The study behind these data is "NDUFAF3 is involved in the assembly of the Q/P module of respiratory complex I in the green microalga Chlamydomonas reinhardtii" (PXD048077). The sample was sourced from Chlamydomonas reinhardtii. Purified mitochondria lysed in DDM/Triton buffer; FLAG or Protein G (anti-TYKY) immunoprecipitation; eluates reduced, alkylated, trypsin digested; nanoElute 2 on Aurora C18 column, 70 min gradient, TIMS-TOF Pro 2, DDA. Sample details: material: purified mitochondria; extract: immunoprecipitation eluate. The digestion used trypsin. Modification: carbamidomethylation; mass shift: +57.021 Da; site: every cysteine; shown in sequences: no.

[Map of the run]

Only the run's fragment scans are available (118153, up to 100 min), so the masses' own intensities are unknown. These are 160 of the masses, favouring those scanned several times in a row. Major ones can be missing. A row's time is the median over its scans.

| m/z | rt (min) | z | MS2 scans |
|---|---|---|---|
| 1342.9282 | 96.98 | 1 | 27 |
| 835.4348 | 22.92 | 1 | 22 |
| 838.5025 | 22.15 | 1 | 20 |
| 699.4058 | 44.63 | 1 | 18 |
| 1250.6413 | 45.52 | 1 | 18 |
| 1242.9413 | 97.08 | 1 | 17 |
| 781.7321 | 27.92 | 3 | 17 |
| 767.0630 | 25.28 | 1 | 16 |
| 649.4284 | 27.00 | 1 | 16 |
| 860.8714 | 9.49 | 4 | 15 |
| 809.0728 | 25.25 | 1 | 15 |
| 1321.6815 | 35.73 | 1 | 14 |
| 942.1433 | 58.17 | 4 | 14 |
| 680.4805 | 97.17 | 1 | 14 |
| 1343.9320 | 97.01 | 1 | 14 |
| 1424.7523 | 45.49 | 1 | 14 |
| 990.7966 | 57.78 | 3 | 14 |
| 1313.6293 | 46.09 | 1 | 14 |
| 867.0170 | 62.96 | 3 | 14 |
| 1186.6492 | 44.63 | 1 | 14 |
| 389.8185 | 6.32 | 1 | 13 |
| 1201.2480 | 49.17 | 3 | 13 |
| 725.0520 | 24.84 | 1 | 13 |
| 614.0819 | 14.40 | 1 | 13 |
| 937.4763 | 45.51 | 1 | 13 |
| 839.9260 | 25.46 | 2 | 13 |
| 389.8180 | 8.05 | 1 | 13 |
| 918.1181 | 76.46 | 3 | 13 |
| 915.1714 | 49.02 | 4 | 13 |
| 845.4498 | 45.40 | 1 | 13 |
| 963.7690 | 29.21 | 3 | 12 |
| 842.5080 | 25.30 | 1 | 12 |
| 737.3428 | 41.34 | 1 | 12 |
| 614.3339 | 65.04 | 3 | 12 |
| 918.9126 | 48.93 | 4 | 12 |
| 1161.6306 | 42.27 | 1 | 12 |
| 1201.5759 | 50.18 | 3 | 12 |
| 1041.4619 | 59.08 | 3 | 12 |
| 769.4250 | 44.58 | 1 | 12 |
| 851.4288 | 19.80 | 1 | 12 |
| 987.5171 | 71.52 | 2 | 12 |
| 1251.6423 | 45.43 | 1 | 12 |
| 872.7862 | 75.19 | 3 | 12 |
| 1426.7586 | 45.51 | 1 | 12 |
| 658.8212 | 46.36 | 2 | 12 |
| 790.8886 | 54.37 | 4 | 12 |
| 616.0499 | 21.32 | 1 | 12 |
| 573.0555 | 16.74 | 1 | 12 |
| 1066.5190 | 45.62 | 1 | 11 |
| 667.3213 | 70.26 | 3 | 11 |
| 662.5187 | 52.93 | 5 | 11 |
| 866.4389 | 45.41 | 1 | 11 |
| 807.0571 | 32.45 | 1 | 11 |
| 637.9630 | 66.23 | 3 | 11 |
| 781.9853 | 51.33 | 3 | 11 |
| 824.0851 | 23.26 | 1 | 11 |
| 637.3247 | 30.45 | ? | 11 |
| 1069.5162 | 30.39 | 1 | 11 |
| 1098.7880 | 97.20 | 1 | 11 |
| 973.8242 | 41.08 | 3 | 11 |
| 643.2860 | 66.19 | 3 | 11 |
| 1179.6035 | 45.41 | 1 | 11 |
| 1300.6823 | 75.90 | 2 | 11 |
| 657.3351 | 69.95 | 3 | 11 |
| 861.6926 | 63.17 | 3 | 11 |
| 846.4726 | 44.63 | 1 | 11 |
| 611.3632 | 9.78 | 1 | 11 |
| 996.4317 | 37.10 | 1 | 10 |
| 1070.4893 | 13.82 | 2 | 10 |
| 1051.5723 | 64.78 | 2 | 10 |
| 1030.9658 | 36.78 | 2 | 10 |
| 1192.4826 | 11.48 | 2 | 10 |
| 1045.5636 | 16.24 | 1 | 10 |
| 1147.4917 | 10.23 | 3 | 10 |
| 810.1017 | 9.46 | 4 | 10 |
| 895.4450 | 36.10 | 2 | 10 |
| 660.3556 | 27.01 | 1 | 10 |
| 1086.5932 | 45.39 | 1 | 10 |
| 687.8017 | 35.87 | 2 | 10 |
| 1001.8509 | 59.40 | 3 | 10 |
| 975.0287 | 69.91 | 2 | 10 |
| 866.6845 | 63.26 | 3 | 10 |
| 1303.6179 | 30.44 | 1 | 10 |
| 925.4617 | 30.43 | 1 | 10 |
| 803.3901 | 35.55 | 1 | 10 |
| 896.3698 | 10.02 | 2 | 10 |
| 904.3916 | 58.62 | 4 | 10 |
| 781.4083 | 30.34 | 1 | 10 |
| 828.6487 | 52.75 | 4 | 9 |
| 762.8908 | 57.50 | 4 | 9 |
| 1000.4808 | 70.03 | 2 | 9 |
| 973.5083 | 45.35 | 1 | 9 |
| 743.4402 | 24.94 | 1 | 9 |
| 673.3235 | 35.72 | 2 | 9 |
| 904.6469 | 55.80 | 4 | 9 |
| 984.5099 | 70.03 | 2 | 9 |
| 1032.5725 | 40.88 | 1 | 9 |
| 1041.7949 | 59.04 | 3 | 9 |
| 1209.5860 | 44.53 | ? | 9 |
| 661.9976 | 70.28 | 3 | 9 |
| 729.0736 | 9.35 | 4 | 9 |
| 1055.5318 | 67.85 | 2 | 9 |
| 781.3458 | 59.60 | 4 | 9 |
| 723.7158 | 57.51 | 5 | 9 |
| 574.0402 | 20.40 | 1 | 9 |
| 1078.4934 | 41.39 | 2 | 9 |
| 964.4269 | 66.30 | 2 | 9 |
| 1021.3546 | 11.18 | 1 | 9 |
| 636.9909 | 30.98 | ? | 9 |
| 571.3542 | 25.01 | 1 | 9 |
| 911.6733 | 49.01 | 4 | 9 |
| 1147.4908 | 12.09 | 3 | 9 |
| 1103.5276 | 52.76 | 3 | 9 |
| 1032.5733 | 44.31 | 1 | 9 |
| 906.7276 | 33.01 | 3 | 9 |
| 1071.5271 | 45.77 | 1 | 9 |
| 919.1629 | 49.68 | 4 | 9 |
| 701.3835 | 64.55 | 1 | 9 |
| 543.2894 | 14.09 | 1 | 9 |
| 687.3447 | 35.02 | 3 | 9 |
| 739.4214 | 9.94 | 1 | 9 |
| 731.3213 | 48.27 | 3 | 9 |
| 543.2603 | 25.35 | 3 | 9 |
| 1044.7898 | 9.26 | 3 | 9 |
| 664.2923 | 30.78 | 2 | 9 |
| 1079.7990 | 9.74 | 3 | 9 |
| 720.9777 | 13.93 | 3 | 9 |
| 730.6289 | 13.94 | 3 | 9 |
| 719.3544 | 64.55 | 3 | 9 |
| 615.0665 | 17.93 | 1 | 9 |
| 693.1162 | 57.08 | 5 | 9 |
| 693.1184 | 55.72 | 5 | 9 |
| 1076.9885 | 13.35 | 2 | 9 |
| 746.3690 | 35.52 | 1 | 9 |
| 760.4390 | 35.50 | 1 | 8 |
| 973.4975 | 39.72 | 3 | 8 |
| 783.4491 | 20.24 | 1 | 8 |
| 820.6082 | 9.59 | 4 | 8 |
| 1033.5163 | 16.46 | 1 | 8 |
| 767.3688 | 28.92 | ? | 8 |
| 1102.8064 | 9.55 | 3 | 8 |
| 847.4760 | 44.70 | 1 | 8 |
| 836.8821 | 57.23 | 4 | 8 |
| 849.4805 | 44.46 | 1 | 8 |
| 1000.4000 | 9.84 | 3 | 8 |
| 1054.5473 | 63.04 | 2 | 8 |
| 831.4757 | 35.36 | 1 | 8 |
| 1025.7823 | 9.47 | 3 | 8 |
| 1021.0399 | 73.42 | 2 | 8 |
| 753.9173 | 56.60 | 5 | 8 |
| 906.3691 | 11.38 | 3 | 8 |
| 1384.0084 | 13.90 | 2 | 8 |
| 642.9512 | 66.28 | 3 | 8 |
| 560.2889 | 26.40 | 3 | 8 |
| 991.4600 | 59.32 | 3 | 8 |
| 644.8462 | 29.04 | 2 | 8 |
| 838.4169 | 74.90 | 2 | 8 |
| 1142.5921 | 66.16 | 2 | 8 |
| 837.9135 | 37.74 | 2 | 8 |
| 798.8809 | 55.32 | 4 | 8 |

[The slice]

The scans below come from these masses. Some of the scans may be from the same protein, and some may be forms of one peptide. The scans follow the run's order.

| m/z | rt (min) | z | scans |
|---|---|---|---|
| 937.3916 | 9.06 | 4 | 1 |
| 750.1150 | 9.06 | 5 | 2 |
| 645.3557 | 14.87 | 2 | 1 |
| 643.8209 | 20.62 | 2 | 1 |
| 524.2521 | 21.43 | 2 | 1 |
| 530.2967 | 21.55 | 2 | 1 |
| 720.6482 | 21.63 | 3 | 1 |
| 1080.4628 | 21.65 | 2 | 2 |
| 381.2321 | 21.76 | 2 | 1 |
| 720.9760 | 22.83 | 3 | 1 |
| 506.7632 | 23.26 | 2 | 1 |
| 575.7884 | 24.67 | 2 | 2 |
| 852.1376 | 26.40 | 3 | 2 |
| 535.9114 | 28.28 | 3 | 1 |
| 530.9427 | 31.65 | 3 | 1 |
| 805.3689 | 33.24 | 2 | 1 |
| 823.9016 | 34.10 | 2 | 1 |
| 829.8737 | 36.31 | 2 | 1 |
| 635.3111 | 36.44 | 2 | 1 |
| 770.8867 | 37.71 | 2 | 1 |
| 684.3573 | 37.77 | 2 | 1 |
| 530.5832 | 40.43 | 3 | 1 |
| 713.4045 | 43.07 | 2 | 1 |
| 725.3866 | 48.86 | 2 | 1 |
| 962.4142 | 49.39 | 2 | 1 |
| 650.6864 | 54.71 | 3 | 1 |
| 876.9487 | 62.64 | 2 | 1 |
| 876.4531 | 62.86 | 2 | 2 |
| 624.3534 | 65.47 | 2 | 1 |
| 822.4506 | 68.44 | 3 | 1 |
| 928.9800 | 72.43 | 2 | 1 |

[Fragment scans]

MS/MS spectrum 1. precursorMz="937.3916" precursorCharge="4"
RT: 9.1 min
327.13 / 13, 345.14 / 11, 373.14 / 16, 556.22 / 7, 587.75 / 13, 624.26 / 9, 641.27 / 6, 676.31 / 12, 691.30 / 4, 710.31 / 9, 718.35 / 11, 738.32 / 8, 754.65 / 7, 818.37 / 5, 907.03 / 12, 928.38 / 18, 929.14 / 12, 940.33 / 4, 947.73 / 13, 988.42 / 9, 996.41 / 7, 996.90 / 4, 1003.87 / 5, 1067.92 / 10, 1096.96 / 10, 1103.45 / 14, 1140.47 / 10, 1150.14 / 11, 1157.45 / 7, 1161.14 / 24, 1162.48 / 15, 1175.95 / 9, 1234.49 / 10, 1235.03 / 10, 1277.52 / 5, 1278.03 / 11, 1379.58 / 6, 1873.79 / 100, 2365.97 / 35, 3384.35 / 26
Putative peptide: AGHPPESSAASNSSTSSGGSGTGAGSRDDEHGDGQDSSSR 0.60; else something else 0.40
Protein: Uncharacterized protein (CHLRE_12g541950v5, A0A2K3D6U2), if the peptide is right
Labelled peaks:
587.75: y11 2+
1067.92: y22 2+
2365.97: y25
1277.52: y27 2+
3384.35: y36
1161.14: y37 3+
676.31: b7
691.30: b15 2+
1162.48: b38 3+
1157.45: y11-NH3
1278.03: b29-H2O 2+
1873.79: prec 2+

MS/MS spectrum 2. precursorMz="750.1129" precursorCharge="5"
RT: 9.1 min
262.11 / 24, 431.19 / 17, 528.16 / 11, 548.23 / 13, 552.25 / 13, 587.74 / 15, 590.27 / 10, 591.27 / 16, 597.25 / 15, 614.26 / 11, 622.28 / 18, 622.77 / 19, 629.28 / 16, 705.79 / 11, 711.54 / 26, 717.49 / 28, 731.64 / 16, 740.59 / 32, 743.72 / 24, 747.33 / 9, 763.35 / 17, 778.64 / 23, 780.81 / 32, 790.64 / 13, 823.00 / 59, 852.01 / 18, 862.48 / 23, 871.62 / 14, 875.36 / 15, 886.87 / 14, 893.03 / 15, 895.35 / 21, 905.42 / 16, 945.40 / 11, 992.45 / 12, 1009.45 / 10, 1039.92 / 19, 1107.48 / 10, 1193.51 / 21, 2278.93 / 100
Putative peptide: AGHPPESSAASNSSTSSGGSGTGAGSRDDEHGDGQDSSSR 0.60; else something else 0.40
Protein: Uncharacterized protein (CHLRE_12g541950v5, A0A2K3D6U2), if the peptide is right
Labelled peaks:
587.74: y11 2+
780.81: y14 2+
2278.93: y24
823.00: y26 3+
852.01: y27 3+
763.35: b8
905.42: b10
992.45: b11
1193.51: b13
597.25: b13 2+

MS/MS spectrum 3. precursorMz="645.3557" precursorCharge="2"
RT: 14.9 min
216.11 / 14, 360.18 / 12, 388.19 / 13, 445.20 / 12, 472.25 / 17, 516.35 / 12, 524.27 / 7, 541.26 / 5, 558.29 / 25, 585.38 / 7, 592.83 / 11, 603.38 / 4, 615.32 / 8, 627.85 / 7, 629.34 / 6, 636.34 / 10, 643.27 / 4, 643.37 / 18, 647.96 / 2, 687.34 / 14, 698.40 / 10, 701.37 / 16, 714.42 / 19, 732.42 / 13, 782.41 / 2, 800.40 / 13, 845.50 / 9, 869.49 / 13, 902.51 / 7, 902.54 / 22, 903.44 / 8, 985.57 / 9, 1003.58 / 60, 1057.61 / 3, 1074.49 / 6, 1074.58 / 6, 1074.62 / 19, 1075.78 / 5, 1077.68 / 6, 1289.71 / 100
Putative peptide: SQATGLESQLKK 0.99
Protein: Radial spoke protein 17 (RSP17, Q27YT8)
Labelled peaks:
516.35: y4
603.38: y5
732.42: y6
845.50: y7
902.54: y8
1003.58: y9
1074.62: y10
388.19: b4
445.20: b5
558.29: b6
687.34: b7
585.38: y5-H2O
714.42: y6-H2O
985.57: y9-H2O
592.83: y11-H2O 2+
541.26: b6-NH3
360.18: a4
636.34: prec-H2O 2+
1289.71: prec

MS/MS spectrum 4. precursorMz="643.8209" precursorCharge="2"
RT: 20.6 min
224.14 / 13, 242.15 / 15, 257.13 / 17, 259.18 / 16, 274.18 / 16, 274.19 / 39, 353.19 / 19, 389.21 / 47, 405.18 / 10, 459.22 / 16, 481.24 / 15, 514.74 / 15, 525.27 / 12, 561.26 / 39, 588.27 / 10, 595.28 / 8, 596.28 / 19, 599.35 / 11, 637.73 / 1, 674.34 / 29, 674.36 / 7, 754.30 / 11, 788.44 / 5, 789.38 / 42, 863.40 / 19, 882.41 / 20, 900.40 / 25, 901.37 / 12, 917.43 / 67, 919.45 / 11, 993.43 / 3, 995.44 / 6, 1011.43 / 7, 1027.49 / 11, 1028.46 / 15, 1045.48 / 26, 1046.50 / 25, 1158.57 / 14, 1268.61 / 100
Putative peptide: QLQQDLGDDVR 0.99
Protein: Uncharacterized protein (CHLRE_12g541950v5, A0A2K3D6U2)
Labelled peaks:
274.19: y2
389.21: y3
561.26: y5
674.34: y6
789.38: y7
917.43: y8
459.22: y8 2+
1045.48: y9
1158.57: y10
242.15: b2
900.40: y8-NH3
1027.49: y9-H2O
1028.46: y9-NH3
514.74: y9-NH3 2+
224.14: b2-H2O
353.19: b3-NH3
481.24: b4-NH3
595.28: b5-H2O
596.28: b5-NH3
995.44: b9-H2O
257.13: internal QQ

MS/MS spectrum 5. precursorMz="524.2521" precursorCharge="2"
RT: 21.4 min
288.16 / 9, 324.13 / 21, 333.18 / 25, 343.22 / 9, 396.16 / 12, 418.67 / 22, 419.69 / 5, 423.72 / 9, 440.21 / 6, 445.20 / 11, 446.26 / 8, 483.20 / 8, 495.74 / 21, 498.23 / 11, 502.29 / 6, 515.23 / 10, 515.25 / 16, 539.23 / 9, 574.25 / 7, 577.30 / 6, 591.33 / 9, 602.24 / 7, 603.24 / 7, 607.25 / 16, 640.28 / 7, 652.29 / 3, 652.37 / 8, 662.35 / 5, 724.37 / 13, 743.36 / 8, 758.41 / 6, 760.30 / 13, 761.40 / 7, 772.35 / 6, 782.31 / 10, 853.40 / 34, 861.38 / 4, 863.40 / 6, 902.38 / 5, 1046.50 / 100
Putative peptide: GHEFMIGEK 0.99
Protein: Radial spoke protein 17 (RSP17, Q27YT8)
Labelled peaks:
333.18: y3
446.26: y4
577.30: y5
724.37: y6
853.40: y7
495.74: y8 2+
324.13: b3
602.24: b5
772.35: b7
574.25: a5
515.25: prec-H2O 2+

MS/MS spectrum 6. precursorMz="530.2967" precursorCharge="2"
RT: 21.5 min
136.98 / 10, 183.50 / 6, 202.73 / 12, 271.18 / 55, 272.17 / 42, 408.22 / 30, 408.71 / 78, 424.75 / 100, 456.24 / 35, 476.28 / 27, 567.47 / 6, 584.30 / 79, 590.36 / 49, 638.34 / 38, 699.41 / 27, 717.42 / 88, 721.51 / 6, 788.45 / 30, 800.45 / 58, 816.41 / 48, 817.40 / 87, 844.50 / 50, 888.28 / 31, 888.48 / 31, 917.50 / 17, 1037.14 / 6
Putative peptide: AAEAQLTLSR 0.90
Protein: Radial spoke protein 17 (RSP17, Q27YT8)
Labelled peaks:
476.28: y4
717.42: y6
788.45: y7
917.50: y8
584.30: b6
699.41: y6-H2O

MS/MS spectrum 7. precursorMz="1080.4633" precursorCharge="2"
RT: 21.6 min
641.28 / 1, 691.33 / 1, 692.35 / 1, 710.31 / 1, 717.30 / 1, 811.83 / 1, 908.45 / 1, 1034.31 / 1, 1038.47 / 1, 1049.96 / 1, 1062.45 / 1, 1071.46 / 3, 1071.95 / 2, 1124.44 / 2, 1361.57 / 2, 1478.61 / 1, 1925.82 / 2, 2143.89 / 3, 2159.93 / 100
Putative peptide: AYFSATSAHTCTGDGNAMAAR 0.60; else something else 0.40
Protein: Succinate dehydrogenase [ubiquinone] flavoprotein subunit, mitochondrial (CHLRE_14g619133v5, A8HP06), if the peptide is right
Labelled peaks:
1361.57: y13
1925.82: y19
641.28: b6
710.31: b7-H2O
1071.46: prec-H2O 2+
1071.95: prec-NH3 2+
2159.93: prec

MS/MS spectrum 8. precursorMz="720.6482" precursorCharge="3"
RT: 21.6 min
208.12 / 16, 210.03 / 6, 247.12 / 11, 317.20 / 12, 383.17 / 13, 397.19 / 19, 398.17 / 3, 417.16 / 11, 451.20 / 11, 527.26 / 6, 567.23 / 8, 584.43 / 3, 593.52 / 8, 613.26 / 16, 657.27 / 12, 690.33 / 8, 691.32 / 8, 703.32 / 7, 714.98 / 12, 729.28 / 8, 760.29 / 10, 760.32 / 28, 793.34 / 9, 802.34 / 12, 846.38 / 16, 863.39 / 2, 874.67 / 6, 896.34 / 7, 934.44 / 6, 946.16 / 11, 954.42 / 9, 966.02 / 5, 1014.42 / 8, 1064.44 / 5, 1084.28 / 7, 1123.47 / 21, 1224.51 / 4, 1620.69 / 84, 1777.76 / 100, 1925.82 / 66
Putative peptide: AYFSATSAHTCTGDGNAMAAR 0.90
Protein: Succinate dehydrogenase [ubiquinone] flavoprotein subunit, mitochondrial (CHLRE_14g619133v5, A8HP06)
Labelled peaks:
690.33: y7
1123.47: y11
1224.51: y12
760.32: y15 2+
1620.69: y16
846.38: y17 2+
1925.82: y19
802.34: y16-NH3 2+
954.42: y19-H2O 2+
451.20: b4-H2O
714.98: prec-NH3 3+
397.19: internal TSAH

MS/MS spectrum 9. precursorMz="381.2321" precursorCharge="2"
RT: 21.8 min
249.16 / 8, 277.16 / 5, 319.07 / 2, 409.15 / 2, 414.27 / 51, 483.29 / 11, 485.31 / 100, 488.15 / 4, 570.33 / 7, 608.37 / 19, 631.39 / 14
Putative peptide: YIAPGLK 0.90
Protein: IQ motif and ubiquitin-like domain-containing protein (CHLRE_12g502000v5, A0A2K3D359)
Labelled peaks:
414.27: y4
485.31: y5
277.16: b2
249.16: a2

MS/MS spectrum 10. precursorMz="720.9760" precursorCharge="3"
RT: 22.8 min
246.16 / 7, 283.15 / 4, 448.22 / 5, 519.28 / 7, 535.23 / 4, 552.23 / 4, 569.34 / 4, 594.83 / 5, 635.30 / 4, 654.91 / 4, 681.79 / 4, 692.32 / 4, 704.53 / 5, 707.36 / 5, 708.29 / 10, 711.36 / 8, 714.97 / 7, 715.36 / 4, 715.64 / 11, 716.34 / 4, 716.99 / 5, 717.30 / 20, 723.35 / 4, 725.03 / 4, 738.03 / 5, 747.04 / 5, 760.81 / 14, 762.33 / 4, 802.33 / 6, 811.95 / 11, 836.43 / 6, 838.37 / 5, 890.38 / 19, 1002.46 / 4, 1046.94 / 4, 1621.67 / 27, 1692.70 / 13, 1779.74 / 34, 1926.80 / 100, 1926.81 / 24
Relative to scan 8, this peptide measures about 0.98 Da heavier. Moved by the same mass, divided by the ion's charge: that scan's y15 2+ to 760.81, y16 to 1621.67, y19 to 1926.80.
Putative peptide: AYFSATSAHTCTGDGN[+0.9840]AMAAR 0.80; else something else 0.20
Protein: Succinate dehydrogenase [ubiquinone] flavoprotein subunit, mitochondrial (CHLRE_14g619133v5, A8HP06), if the peptide is right
Labelled peaks:
246.16: y2
717.30: y14 2+
760.81: y15 2+
1621.67: y16
1692.70: y17
1779.74: y18
890.38: y18 2+
1926.80: y19
708.29: y14-H2O 2+
802.33: y16-H2O 2+
714.97: prec-H2O 3+

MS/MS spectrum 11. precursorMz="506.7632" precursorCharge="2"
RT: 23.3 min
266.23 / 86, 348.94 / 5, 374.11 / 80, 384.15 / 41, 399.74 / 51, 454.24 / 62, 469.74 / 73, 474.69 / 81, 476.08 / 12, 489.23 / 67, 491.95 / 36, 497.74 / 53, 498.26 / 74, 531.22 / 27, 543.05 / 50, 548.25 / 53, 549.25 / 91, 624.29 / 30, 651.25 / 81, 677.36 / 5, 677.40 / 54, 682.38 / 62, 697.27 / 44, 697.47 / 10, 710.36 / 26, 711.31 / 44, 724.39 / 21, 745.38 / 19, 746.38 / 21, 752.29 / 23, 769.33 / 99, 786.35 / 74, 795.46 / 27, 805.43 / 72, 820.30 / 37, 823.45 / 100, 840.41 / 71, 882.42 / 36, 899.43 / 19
Putative peptide: unassigned

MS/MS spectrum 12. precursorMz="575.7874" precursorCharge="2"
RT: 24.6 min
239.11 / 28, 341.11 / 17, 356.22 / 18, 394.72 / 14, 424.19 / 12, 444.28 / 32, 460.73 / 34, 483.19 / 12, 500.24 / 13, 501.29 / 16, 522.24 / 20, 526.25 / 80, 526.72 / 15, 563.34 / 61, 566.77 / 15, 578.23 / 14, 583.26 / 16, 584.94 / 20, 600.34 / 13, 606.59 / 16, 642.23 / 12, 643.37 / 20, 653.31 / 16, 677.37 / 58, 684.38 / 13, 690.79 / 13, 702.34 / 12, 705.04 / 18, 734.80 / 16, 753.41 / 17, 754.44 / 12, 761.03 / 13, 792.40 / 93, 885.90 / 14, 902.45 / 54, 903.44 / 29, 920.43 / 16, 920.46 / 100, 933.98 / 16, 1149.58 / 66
Putative peptide: VMQN[+0.9840]NAAVFR 0.98
Protein: Succinate dehydrogenase [ubiquinone] flavoprotein subunit, mitochondrial (CHLRE_14g619133v5, A8HP06)
Labelled peaks:
563.34: y5
677.37: y6
792.40: y7
920.46: y8
460.73: y8 2+
526.25: y9 2+
903.44: y8-NH3
566.77: prec-H2O 2+

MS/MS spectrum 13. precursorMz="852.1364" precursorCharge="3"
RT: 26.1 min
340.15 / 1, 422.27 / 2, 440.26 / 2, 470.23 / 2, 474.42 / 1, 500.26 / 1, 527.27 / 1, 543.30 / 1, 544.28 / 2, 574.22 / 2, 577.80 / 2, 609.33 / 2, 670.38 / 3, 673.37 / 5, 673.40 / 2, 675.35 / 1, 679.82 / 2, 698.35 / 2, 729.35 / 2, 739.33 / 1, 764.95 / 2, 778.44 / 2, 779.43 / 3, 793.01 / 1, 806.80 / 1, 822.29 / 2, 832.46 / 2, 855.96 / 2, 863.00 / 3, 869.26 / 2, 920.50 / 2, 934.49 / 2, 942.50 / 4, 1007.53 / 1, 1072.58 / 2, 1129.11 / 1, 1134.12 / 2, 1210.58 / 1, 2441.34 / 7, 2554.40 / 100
Putative peptide: IGQIMKPNTPHKPLPATAGEGAVAR 0.90
Protein: Succinate dehydrogenase [ubiquinone] flavoprotein subunit, mitochondrial (CHLRE_14g619133v5, A8HP06)
Labelled peaks:
500.26: y11 2+
942.50: y19 2+
2441.34: y24
543.30: b5
609.33: b11 2+
673.37: b12 2+
778.44: b14 2+
2554.40: prec

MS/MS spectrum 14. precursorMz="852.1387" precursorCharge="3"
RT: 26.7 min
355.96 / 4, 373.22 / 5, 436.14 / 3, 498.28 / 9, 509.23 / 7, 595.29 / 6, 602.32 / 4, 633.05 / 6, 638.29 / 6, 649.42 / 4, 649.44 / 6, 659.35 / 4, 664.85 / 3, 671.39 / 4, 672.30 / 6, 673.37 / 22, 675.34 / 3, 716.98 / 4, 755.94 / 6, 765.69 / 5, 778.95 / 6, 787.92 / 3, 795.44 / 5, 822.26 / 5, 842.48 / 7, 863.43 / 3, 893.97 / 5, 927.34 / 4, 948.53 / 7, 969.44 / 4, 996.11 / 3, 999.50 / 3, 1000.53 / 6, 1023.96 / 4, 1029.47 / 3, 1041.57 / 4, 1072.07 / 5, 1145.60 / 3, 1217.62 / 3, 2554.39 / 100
Putative peptide: IGQIMKPNTPHKPLPATAGEGAVAR 0.90
Protein: Succinate dehydrogenase [ubiquinone] flavoprotein subunit, mitochondrial (CHLRE_14g619133v5, A8HP06)
Labelled peaks:
602.32: y6
659.35: y7
999.50: y11
893.97: y18 2+
1072.07: y21 2+
795.44: y23 3+
671.39: b6
1217.62: b11
673.37: b12 2+
948.53: b18 2+
1041.57: b20 2+
664.85: b12-NH3 2+
2554.39: prec

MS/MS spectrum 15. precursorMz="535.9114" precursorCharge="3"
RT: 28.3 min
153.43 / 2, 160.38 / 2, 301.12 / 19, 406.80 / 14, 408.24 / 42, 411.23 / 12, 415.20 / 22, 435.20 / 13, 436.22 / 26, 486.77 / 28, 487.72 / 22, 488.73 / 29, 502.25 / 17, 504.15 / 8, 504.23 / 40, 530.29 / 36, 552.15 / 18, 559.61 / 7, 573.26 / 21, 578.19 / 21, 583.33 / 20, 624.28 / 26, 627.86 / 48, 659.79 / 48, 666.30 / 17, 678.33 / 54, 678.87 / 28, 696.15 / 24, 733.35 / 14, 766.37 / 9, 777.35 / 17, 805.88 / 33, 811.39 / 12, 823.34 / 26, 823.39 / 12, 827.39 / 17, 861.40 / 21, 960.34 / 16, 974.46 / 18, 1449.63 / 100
Putative peptide: GVMALCM[+15.9949]EDGTLHR 0.90
Protein: Succinate dehydrogenase [ubiquinone] flavoprotein subunit, mitochondrial (CHLRE_14g619133v5, A8HP06)
Labelled peaks:
583.33: y5
827.39: y7
487.72: y8 2+
624.28: y10 2+
659.79: y11 2+
1449.63: y12
552.15: internal CM[+15.9949]ED

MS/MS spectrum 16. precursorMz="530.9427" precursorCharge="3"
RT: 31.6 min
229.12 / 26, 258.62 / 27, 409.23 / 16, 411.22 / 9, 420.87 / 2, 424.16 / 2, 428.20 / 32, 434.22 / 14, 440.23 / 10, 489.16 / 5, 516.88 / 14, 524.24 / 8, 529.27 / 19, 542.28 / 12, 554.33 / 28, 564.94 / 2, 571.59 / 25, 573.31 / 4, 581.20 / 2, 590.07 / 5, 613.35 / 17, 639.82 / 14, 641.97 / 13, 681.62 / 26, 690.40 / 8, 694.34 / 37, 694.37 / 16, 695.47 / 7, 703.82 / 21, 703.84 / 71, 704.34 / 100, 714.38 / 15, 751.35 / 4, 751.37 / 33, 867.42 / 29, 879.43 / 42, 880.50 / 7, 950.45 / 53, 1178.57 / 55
Putative peptide: AIEVEVAQGPGMPHR 0.99
Protein: IQ motif and ubiquitin-like domain-containing protein (CHLRE_12g502000v5, A0A2K3D359)
Labelled peaks:
409.23: y3
694.34: y6
751.37: y7
879.43: y8
950.45: y9
1178.57: y11
703.84: y13 2+
542.28: b5
694.37: b7-H2O
704.34: y13 2+ M+1

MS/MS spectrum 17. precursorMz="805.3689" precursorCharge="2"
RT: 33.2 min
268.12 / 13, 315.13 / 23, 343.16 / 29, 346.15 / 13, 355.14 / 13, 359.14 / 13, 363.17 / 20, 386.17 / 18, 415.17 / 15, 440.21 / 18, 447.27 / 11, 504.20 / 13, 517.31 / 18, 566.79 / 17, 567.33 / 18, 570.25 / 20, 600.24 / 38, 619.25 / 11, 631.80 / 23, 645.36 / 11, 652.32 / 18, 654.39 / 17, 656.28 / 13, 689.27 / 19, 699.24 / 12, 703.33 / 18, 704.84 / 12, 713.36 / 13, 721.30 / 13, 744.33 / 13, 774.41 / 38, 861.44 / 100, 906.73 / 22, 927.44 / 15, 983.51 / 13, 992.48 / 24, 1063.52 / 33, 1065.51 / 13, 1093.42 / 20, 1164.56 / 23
Putative peptide: DAQMTAMSEQAASLR 0.99
Protein: Radial spoke protein 17 (RSP17, Q27YT8)
Labelled peaks:
517.31: y5
645.36: y6
774.41: y7
861.44: y8
992.48: y9
1063.52: y10
1164.56: y11
1093.42: b10
703.33: y13-H2O 2+
600.24: b6-H2O

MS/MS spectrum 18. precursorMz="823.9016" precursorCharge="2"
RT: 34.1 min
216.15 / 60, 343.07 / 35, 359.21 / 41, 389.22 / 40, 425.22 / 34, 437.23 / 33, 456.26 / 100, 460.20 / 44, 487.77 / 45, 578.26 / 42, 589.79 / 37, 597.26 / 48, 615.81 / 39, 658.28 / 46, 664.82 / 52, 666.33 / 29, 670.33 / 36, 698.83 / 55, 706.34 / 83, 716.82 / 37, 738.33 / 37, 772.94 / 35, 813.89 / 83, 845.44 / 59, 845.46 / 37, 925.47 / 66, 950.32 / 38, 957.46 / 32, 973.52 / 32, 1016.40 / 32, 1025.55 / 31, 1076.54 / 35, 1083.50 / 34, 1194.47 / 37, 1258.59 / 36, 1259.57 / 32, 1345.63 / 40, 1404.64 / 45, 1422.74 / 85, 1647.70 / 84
Putative peptide: no confident match

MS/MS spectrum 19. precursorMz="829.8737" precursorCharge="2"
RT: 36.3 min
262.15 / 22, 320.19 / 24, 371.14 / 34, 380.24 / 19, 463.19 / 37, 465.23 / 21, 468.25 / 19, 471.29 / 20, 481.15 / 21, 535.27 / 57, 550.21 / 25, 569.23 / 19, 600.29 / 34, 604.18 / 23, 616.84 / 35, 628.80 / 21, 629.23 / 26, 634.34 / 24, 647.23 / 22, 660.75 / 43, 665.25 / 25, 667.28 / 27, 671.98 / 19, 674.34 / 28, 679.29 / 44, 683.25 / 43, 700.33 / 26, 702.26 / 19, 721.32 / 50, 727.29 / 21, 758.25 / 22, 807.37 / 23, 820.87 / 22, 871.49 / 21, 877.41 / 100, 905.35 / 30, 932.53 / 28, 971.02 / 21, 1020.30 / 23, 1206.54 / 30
Putative peptide: TTSYDDVGGEVAAMSR 0.90
Protein: GTPase Der (CHLRE_03g172250v5, A0A2K3DX45)
Labelled peaks:
262.15: y2
535.27: y5
634.34: y6
877.41: y9
1206.54: y12
683.25: b6
550.21: b5-H2O
665.25: b6-H2O
820.87: prec-H2O 2+
481.15: internal SYDD

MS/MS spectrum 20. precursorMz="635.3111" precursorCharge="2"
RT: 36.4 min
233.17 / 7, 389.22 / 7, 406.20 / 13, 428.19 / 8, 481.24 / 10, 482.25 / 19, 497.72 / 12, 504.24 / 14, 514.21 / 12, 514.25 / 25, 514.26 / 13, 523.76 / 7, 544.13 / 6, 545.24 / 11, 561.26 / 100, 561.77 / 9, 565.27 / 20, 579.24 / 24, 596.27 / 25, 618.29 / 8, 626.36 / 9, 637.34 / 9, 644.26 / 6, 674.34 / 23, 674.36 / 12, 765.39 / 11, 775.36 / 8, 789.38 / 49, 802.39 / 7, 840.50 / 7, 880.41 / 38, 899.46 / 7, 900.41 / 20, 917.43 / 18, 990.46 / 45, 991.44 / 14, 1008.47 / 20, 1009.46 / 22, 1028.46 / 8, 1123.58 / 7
Against scan 4, the neutral mass is about 17.02 Da lighter. Shared peaks include that scan's y5, y6, y7 and y8.
Putative peptide: [-17.0265]-QLQQDLGDDVR 0.99
Protein: Uncharacterized protein (CHLRE_12g541950v5, A0A2K3D6U2)
Labelled peaks:
504.24: y4
561.26: y5
674.34: y6
789.38: y7
917.43: y8
481.24: b4
596.27: b5
1028.46: y9-NH3
514.25: y9-H2O 2+
579.24: b5-NH3

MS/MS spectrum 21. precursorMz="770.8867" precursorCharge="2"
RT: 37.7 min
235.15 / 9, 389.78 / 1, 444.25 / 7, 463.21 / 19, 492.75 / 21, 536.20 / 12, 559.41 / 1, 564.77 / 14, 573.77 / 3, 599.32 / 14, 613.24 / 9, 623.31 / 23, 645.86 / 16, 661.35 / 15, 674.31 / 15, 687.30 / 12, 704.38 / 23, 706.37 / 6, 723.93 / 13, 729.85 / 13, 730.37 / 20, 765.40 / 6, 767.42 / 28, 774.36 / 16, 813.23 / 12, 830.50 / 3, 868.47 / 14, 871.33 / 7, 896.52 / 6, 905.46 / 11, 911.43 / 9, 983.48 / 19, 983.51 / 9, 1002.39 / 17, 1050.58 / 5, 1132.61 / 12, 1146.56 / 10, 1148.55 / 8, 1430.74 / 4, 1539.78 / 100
Putative peptide: [-17.0265]-QALVYDTPASHVTR 0.90
Protein: GTPase Der (CHLRE_03g172250v5, A0A2K3DX45)
Labelled peaks:
599.32: y5
767.42: y7
868.47: y8
983.48: y9
1146.56: y10
623.31: y11 2+
774.36: b7
564.77: y10-H2O 2+
706.37: y13-H2O 2+
1148.55: b11-H2O

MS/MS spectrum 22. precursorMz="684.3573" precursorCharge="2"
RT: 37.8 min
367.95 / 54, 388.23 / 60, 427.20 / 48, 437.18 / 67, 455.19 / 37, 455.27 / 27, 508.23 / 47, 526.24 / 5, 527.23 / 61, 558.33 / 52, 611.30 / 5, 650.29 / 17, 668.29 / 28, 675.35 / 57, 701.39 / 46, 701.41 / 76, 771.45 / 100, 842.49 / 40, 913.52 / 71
Putative peptide: [-17.0265]-QGGAGTAAAAAAVAAAR 0.90
Protein: Uncharacterized protein (CHLRE_02g076150v5, A0A2K3E074)
Labelled peaks:
388.23: y4
558.33: y6
771.45: y9
842.49: y10
913.52: y11
455.19: b6
526.24: b7
668.29: b9
437.18: b6-H2O
508.23: b7-H2O
650.29: b9-H2O
675.35: prec-H2O 2+

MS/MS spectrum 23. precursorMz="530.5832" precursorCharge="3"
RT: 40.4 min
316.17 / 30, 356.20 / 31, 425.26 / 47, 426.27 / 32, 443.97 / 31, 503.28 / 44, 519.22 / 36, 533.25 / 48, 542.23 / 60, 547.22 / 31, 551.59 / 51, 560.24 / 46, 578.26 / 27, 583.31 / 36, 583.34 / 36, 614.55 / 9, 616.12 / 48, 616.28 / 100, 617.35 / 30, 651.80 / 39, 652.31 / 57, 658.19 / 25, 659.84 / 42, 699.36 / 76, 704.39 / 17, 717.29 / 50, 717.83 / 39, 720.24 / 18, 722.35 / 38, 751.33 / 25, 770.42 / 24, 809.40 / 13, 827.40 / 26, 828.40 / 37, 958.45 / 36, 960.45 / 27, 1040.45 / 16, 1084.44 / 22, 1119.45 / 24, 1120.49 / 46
Against scan 15, this peptide measures about 15.98 Da lighter. The peaks in common include that scan's y5 and y7. Shifted by that mass, divided by the ion's charge: scan 15's y10 2+ to 616.28, y11 2+ to 651.80.
Putative peptide: GVMALCMEDGTLHR 0.90
Protein: Succinate dehydrogenase [ubiquinone] flavoprotein subunit, mitochondrial (CHLRE_14g619133v5, A8HP06)
Labelled peaks:
425.26: y3
583.34: y5
827.40: y7
958.45: y8
616.28: y10 2+
651.80: y11 2+
809.40: y7-H2O
316.17: internal MAL

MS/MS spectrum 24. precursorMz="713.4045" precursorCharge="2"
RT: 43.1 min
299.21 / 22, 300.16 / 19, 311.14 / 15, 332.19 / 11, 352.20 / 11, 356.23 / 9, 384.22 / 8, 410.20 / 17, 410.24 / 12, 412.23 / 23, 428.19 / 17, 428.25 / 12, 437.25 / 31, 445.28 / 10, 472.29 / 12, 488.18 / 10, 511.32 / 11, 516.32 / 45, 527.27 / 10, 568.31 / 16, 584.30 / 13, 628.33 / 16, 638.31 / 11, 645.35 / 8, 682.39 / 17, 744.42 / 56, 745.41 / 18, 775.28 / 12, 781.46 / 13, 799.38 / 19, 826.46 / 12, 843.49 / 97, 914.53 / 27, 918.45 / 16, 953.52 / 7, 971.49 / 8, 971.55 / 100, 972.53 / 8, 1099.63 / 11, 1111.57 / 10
Putative peptide: LAAAQGAVVEALNAK 0.99
Protein: Radial spoke protein 17 (RSP17, Q27YT8)
Labelled peaks:
332.19: y3
445.28: y4
516.32: y5
645.35: y6
744.42: y7
843.49: y8
914.53: y9
971.55: y10
682.39: b8
781.46: b9
428.25: y4-NH3
628.33: y6-NH3
826.46: y8-NH3
437.25: b5-H2O

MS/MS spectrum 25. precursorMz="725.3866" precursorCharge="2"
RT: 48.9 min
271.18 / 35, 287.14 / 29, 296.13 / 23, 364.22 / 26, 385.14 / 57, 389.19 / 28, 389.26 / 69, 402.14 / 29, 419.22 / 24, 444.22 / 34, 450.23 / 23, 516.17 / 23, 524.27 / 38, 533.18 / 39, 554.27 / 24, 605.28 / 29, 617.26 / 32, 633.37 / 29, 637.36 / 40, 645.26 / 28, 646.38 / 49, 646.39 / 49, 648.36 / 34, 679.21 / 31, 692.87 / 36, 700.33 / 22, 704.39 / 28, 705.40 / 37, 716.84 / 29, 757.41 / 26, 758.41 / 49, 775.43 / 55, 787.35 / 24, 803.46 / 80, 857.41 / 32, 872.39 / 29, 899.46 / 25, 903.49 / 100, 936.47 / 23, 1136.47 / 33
Putative peptide: SAQFIQESVATLR 0.90
Protein: Methyltransferase type 11 domain-containing protein (CHLRE_06g286350v5, A0A2K3DQ49)
Labelled peaks:
389.26: y3
646.39: y6
775.43: y7
903.49: y8
287.14: b3
271.18: y2-NH3
757.41: y7-H2O
758.41: y7-NH3
637.36: y11-H2O 2+

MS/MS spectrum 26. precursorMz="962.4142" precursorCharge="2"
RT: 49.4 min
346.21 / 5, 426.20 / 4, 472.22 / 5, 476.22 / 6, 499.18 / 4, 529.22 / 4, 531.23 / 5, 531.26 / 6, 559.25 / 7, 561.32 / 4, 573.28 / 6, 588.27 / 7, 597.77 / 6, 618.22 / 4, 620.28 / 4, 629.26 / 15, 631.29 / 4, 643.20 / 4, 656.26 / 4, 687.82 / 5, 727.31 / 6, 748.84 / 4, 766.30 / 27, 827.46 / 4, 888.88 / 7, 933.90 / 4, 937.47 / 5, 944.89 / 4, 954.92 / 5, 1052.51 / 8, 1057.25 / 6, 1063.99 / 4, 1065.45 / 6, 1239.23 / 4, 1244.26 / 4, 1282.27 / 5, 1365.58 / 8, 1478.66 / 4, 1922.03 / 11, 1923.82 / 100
Putative peptide: GSDWLGDQDAIHYMCR 0.90
Protein: Succinate dehydrogenase [ubiquinone] flavoprotein subunit, mitochondrial (CHLRE_14g619133v5, A8HP06)
Labelled peaks:
629.26: y4
766.30: y5
1065.45: y8
1365.58: y11
1478.66: y12
933.90: y15 2+
559.25: b5
588.27: y9-H2O 2+
531.26: a5
1923.82: prec
472.22: internal DWLG

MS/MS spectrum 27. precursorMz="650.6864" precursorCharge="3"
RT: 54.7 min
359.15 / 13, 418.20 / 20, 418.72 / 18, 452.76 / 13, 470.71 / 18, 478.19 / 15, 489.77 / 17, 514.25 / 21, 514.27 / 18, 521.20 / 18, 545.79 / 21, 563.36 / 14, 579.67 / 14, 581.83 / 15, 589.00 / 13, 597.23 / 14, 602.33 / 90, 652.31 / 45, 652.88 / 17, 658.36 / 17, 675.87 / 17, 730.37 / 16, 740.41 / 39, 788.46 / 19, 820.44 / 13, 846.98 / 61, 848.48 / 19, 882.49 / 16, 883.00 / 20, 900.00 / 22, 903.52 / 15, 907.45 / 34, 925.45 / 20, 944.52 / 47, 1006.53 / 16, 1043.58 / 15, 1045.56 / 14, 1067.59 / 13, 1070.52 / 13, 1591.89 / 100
Putative peptide: DAATIQGHLVTLQALQDR 0.99
Protein: Uncharacterized protein (CHLRE_12g541950v5, A0A2K3D6U2)
Labelled peaks:
418.20: y3
602.33: y5
730.37: y6
944.52: y8
1043.58: y9
675.87: y12 2+
1591.89: y14
846.98: y15 2+
882.49: y16 2+
359.15: b4
907.45: b9
1006.53: b10
514.27: y4-NH3
883.00: y16 2+ M+1

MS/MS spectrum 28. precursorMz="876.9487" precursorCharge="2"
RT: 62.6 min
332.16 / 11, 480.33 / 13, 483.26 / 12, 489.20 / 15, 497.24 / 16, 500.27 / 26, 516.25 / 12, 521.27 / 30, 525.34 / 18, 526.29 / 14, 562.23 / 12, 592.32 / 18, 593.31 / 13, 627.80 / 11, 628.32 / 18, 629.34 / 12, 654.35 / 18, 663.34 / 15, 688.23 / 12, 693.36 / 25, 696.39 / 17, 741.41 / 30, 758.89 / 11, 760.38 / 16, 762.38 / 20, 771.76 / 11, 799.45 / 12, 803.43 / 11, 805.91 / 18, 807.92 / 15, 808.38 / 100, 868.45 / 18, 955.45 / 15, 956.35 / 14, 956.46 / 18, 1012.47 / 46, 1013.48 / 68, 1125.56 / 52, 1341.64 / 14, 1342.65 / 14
Putative peptide: AAVGLSELGFN[+0.9840]TACITK 0.99
Protein: Succinate dehydrogenase [ubiquinone] flavoprotein subunit, mitochondrial (CHLRE_14g619133v5, A8HP06)
Labelled peaks:
521.27: y4
592.32: y5
693.36: y6
808.38: y7
955.45: y8
1012.47: y9
1125.56: y10
627.80: y11 2+
1341.64: y12
805.91: y15 2+
628.32: b7
741.41: b8
868.45: prec-NH3 2+
956.46: y8 M+1
1342.65: y12 M+1

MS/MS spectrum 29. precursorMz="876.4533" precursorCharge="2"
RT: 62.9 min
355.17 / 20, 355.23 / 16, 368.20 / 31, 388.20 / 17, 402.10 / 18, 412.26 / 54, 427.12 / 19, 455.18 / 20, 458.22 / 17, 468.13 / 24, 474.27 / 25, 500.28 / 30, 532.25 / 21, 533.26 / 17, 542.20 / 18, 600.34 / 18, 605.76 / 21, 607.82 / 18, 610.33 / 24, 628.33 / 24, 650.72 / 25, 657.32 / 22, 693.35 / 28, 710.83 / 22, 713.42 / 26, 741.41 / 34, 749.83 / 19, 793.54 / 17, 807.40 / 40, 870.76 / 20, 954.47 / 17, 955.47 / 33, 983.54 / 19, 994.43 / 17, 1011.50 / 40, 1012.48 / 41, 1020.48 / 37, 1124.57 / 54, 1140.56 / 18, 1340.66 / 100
Relative to scan 28, the neutral mass is about 0.99 Da lighter. Shared peaks include that scan's b7, b8 and y6. Moved by the same mass: that scan's y7 to 807.40, y8 to 954.47, y9 to 1011.50, y10 to 1124.57, y12 to 1340.66.
Putative peptide: AAVGLSELGFNTACITK 0.90
Protein: Succinate dehydrogenase [ubiquinone] flavoprotein subunit, mitochondrial (CHLRE_14g619133v5, A8HP06)
Labelled peaks:
693.35: y6
807.40: y7
954.47: y8
1011.50: y9
1124.57: y10
1340.66: y12
412.26: b5
628.33: b7
741.41: b8
610.33: b7-H2O

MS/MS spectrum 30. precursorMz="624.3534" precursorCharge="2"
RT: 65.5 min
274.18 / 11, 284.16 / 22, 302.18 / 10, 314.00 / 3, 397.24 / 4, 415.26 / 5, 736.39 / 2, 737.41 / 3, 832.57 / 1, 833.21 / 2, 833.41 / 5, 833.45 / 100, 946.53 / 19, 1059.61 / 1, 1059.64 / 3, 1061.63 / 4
Putative peptide: TSLLPIADYVR 0.99
Protein: Methyltransferase type 11 domain-containing protein (CHLRE_06g286350v5, A0A2K3DQ49)
Labelled peaks:
274.18: y2
736.39: y6
833.45: y7
946.53: y8
1059.61: y9
415.26: b4
284.16: b3-H2O
397.24: b4-H2O

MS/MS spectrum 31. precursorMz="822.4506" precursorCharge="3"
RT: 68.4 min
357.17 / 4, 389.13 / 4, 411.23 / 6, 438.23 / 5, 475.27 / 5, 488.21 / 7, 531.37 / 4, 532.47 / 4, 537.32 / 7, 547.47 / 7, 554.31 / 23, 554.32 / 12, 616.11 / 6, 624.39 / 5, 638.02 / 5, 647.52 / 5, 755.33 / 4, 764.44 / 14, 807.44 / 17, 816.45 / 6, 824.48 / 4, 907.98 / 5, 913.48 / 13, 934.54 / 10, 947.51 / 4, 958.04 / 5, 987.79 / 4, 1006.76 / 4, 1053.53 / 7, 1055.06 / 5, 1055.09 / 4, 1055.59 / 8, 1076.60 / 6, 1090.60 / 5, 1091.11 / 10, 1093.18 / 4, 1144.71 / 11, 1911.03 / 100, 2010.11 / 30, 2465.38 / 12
Putative peptide: EGVAVVPSIPEDQPLAVPIHIER 0.90
Protein: IQ motif and ubiquitin-like domain-containing protein (CHLRE_12g502000v5, A0A2K3D359)
Labelled peaks:
554.31: y4
764.44: y6
934.54: y8
807.44: y14 2+
1911.03: y17
2010.11: y18
1055.09: y19 2+
1090.60: y20 2+
357.17: b4
947.51: y17-NH3 2+
438.23: b5-H2O
816.45: prec-H2O 3+
1055.59: y19 2+ M+1
1091.11: y20 2+ M+1

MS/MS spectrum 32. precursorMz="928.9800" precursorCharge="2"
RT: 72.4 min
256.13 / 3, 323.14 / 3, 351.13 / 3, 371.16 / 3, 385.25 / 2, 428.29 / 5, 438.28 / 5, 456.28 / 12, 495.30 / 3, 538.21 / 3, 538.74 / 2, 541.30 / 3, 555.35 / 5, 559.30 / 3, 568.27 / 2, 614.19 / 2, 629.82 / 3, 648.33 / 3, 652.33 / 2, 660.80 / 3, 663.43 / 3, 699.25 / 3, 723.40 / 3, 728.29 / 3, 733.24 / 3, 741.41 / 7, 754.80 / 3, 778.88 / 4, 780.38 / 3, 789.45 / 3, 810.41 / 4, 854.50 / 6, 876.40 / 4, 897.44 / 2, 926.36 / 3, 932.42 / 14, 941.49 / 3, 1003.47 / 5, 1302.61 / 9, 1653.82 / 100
Putative peptide: SILAAVGEIAGGEDWAAAR 0.90
Protein: Radial spoke protein 17 (RSP17, Q27YT8)
Labelled peaks:
932.42: y9
1003.47: y10
1302.61: y13
385.25: b4
456.28: b5
555.35: b6
741.41: b8
854.50: b9
438.28: b5-H2O
723.40: b8-H2O

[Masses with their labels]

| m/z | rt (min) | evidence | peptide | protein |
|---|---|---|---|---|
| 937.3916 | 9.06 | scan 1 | AGHPPESSAASNSSTSSGGSGTGAGSRDDEHGDGQDSSSR (uncertain) | Uncharacterized protein (A0A2K3D6U2), if the peptide is right |
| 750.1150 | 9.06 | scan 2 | AGHPPESSAASNSSTSSGGSGTGAGSRDDEHGDGQDSSSR (uncertain) | Uncharacterized protein (A0A2K3D6U2), if the peptide is right |
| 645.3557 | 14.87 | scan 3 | SQATGLESQLKK | RSP17 |
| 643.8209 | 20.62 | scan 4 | QLQQDLGDDVR | Uncharacterized protein (A0A2K3D6U2) |
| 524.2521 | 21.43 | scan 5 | GHEFMIGEK | RSP17 |
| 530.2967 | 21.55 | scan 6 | AAEAQLTLSR | RSP17 |
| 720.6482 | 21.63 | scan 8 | AYFSATSAHTCTGDGNAMAAR | Succinate dehydrogenase [ubiquinone] flavoprotein subunit, mitochondrial (A8HP06) |
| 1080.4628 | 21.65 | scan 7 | AYFSATSAHTCTGDGNAMAAR (uncertain) | Succinate dehydrogenase [ubiquinone] flavoprotein subunit, mitochondrial (A8HP06), if the peptide is right |
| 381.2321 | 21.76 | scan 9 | YIAPGLK | IQ motif and ubiquitin-like domain-containing protein (A0A2K3D359) |
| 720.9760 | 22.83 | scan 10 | AYFSATSAHTCTGDGN[+0.9840]AMAAR (uncertain) | Succinate dehydrogenase [ubiquinone] flavoprotein subunit, mitochondrial (A8HP06), if the peptide is right |
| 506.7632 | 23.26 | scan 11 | unknown | - |
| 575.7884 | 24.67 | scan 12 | VMQN[+0.9840]NAAVFR | Succinate dehydrogenase [ubiquinone] flavoprotein subunit, mitochondrial (A8HP06) |
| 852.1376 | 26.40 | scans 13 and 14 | IGQIMKPNTPHKPLPATAGEGAVAR | Succinate dehydrogenase [ubiquinone] flavoprotein subunit, mitochondrial (A8HP06) |
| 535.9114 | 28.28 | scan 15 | GVMALCM[+15.9949]EDGTLHR | Succinate dehydrogenase [ubiquinone] flavoprotein subunit, mitochondrial (A8HP06) |
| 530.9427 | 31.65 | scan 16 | AIEVEVAQGPGMPHR | IQ motif and ubiquitin-like domain-containing protein (A0A2K3D359) |
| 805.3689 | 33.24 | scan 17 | DAQMTAMSEQAASLR | RSP17 |
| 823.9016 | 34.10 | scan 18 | unknown | - |
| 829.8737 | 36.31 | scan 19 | TTSYDDVGGEVAAMSR | GTPase Der (A0A2K3DX45) |
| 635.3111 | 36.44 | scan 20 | [-17.0265]-QLQQDLGDDVR | Uncharacterized protein (A0A2K3D6U2) |
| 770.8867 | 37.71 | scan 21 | [-17.0265]-QALVYDTPASHVTR | GTPase Der (A0A2K3DX45) |
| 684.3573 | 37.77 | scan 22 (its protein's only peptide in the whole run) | [-17.0265]-QGGAGTAAAAAAVAAAR | Uncharacterized protein (A0A2K3E074) (rests on one peptide) |
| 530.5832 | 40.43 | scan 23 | GVMALCMEDGTLHR | Succinate dehydrogenase [ubiquinone] flavoprotein subunit, mitochondrial (A8HP06) |
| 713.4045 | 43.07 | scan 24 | LAAAQGAVVEALNAK | RSP17 |
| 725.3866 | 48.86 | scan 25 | SAQFIQESVATLR | Methyltransferase type 11 domain-containing protein (A0A2K3DQ49) |
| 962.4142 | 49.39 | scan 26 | GSDWLGDQDAIHYMCR | Succinate dehydrogenase [ubiquinone] flavoprotein subunit, mitochondrial (A8HP06) |
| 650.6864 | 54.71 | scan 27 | DAATIQGHLVTLQALQDR | Uncharacterized protein (A0A2K3D6U2) |
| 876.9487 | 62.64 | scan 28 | AAVGLSELGFN[+0.9840]TACITK | Succinate dehydrogenase [ubiquinone] flavoprotein subunit, mitochondrial (A8HP06) |
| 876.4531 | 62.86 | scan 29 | AAVGLSELGFNTACITK | Succinate dehydrogenase [ubiquinone] flavoprotein subunit, mitochondrial (A8HP06) |
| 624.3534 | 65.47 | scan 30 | TSLLPIADYVR | Methyltransferase type 11 domain-containing protein (A0A2K3DQ49) |
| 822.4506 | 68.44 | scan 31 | EGVAVVPSIPEDQPLAVPIHIER | IQ motif and ubiquitin-like domain-containing protein (A0A2K3D359) |
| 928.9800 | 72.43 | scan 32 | SILAAVGEIAGGEDWAAAR | RSP17 |

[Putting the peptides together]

- Scans 3, 5, 6, 17, 24 and 32: 6 peptides of Radial spoke protein 17 (RSP17, Q27YT8). These scans cover residues 262-283, 307-321, 324-338, 481-489 and 699-717 of its 926 residues.
- Scans 4, 20 and 27: 2 peptides of Uncharacterized protein (CHLRE_12g541950v5, A0A2K3D6U2). These scans cover residues 216-226 and 331-348 of its 618 residues. Scans 1 and 2 may belong here too.
- Scans 8, 12, 13, 14, 15, 23, 26, 28 and 29: 6 peptides of Succinate dehydrogenase [ubiquinone] flavoprotein subunit, mitochondrial (CHLRE_14g619133v5, A8HP06). These scans cover residues 63-79, 116-131, 221-234, 250-270, 460-484 and 507-516 of its 635 residues. Scans 7 and 10 may belong here too.
- Scans 9, 16 and 31: 3 peptides of IQ motif and ubiquitin-like domain-containing protein (CHLRE_12g502000v5, A0A2K3D359). These scans cover residues 256-300 of its 682 residues.
- Scans 19 and 21: 2 peptides of GTPase Der (CHLRE_03g172250v5, A0A2K3DX45). These scans cover residues 121-134 and 426-441 of its 1046 residues.
- Scans 25 and 30: 2 peptides of Methyltransferase type 11 domain-containing protein (CHLRE_06g286350v5, A0A2K3DQ49). These scans cover residues 284-296 and 356-366 of its 568 residues.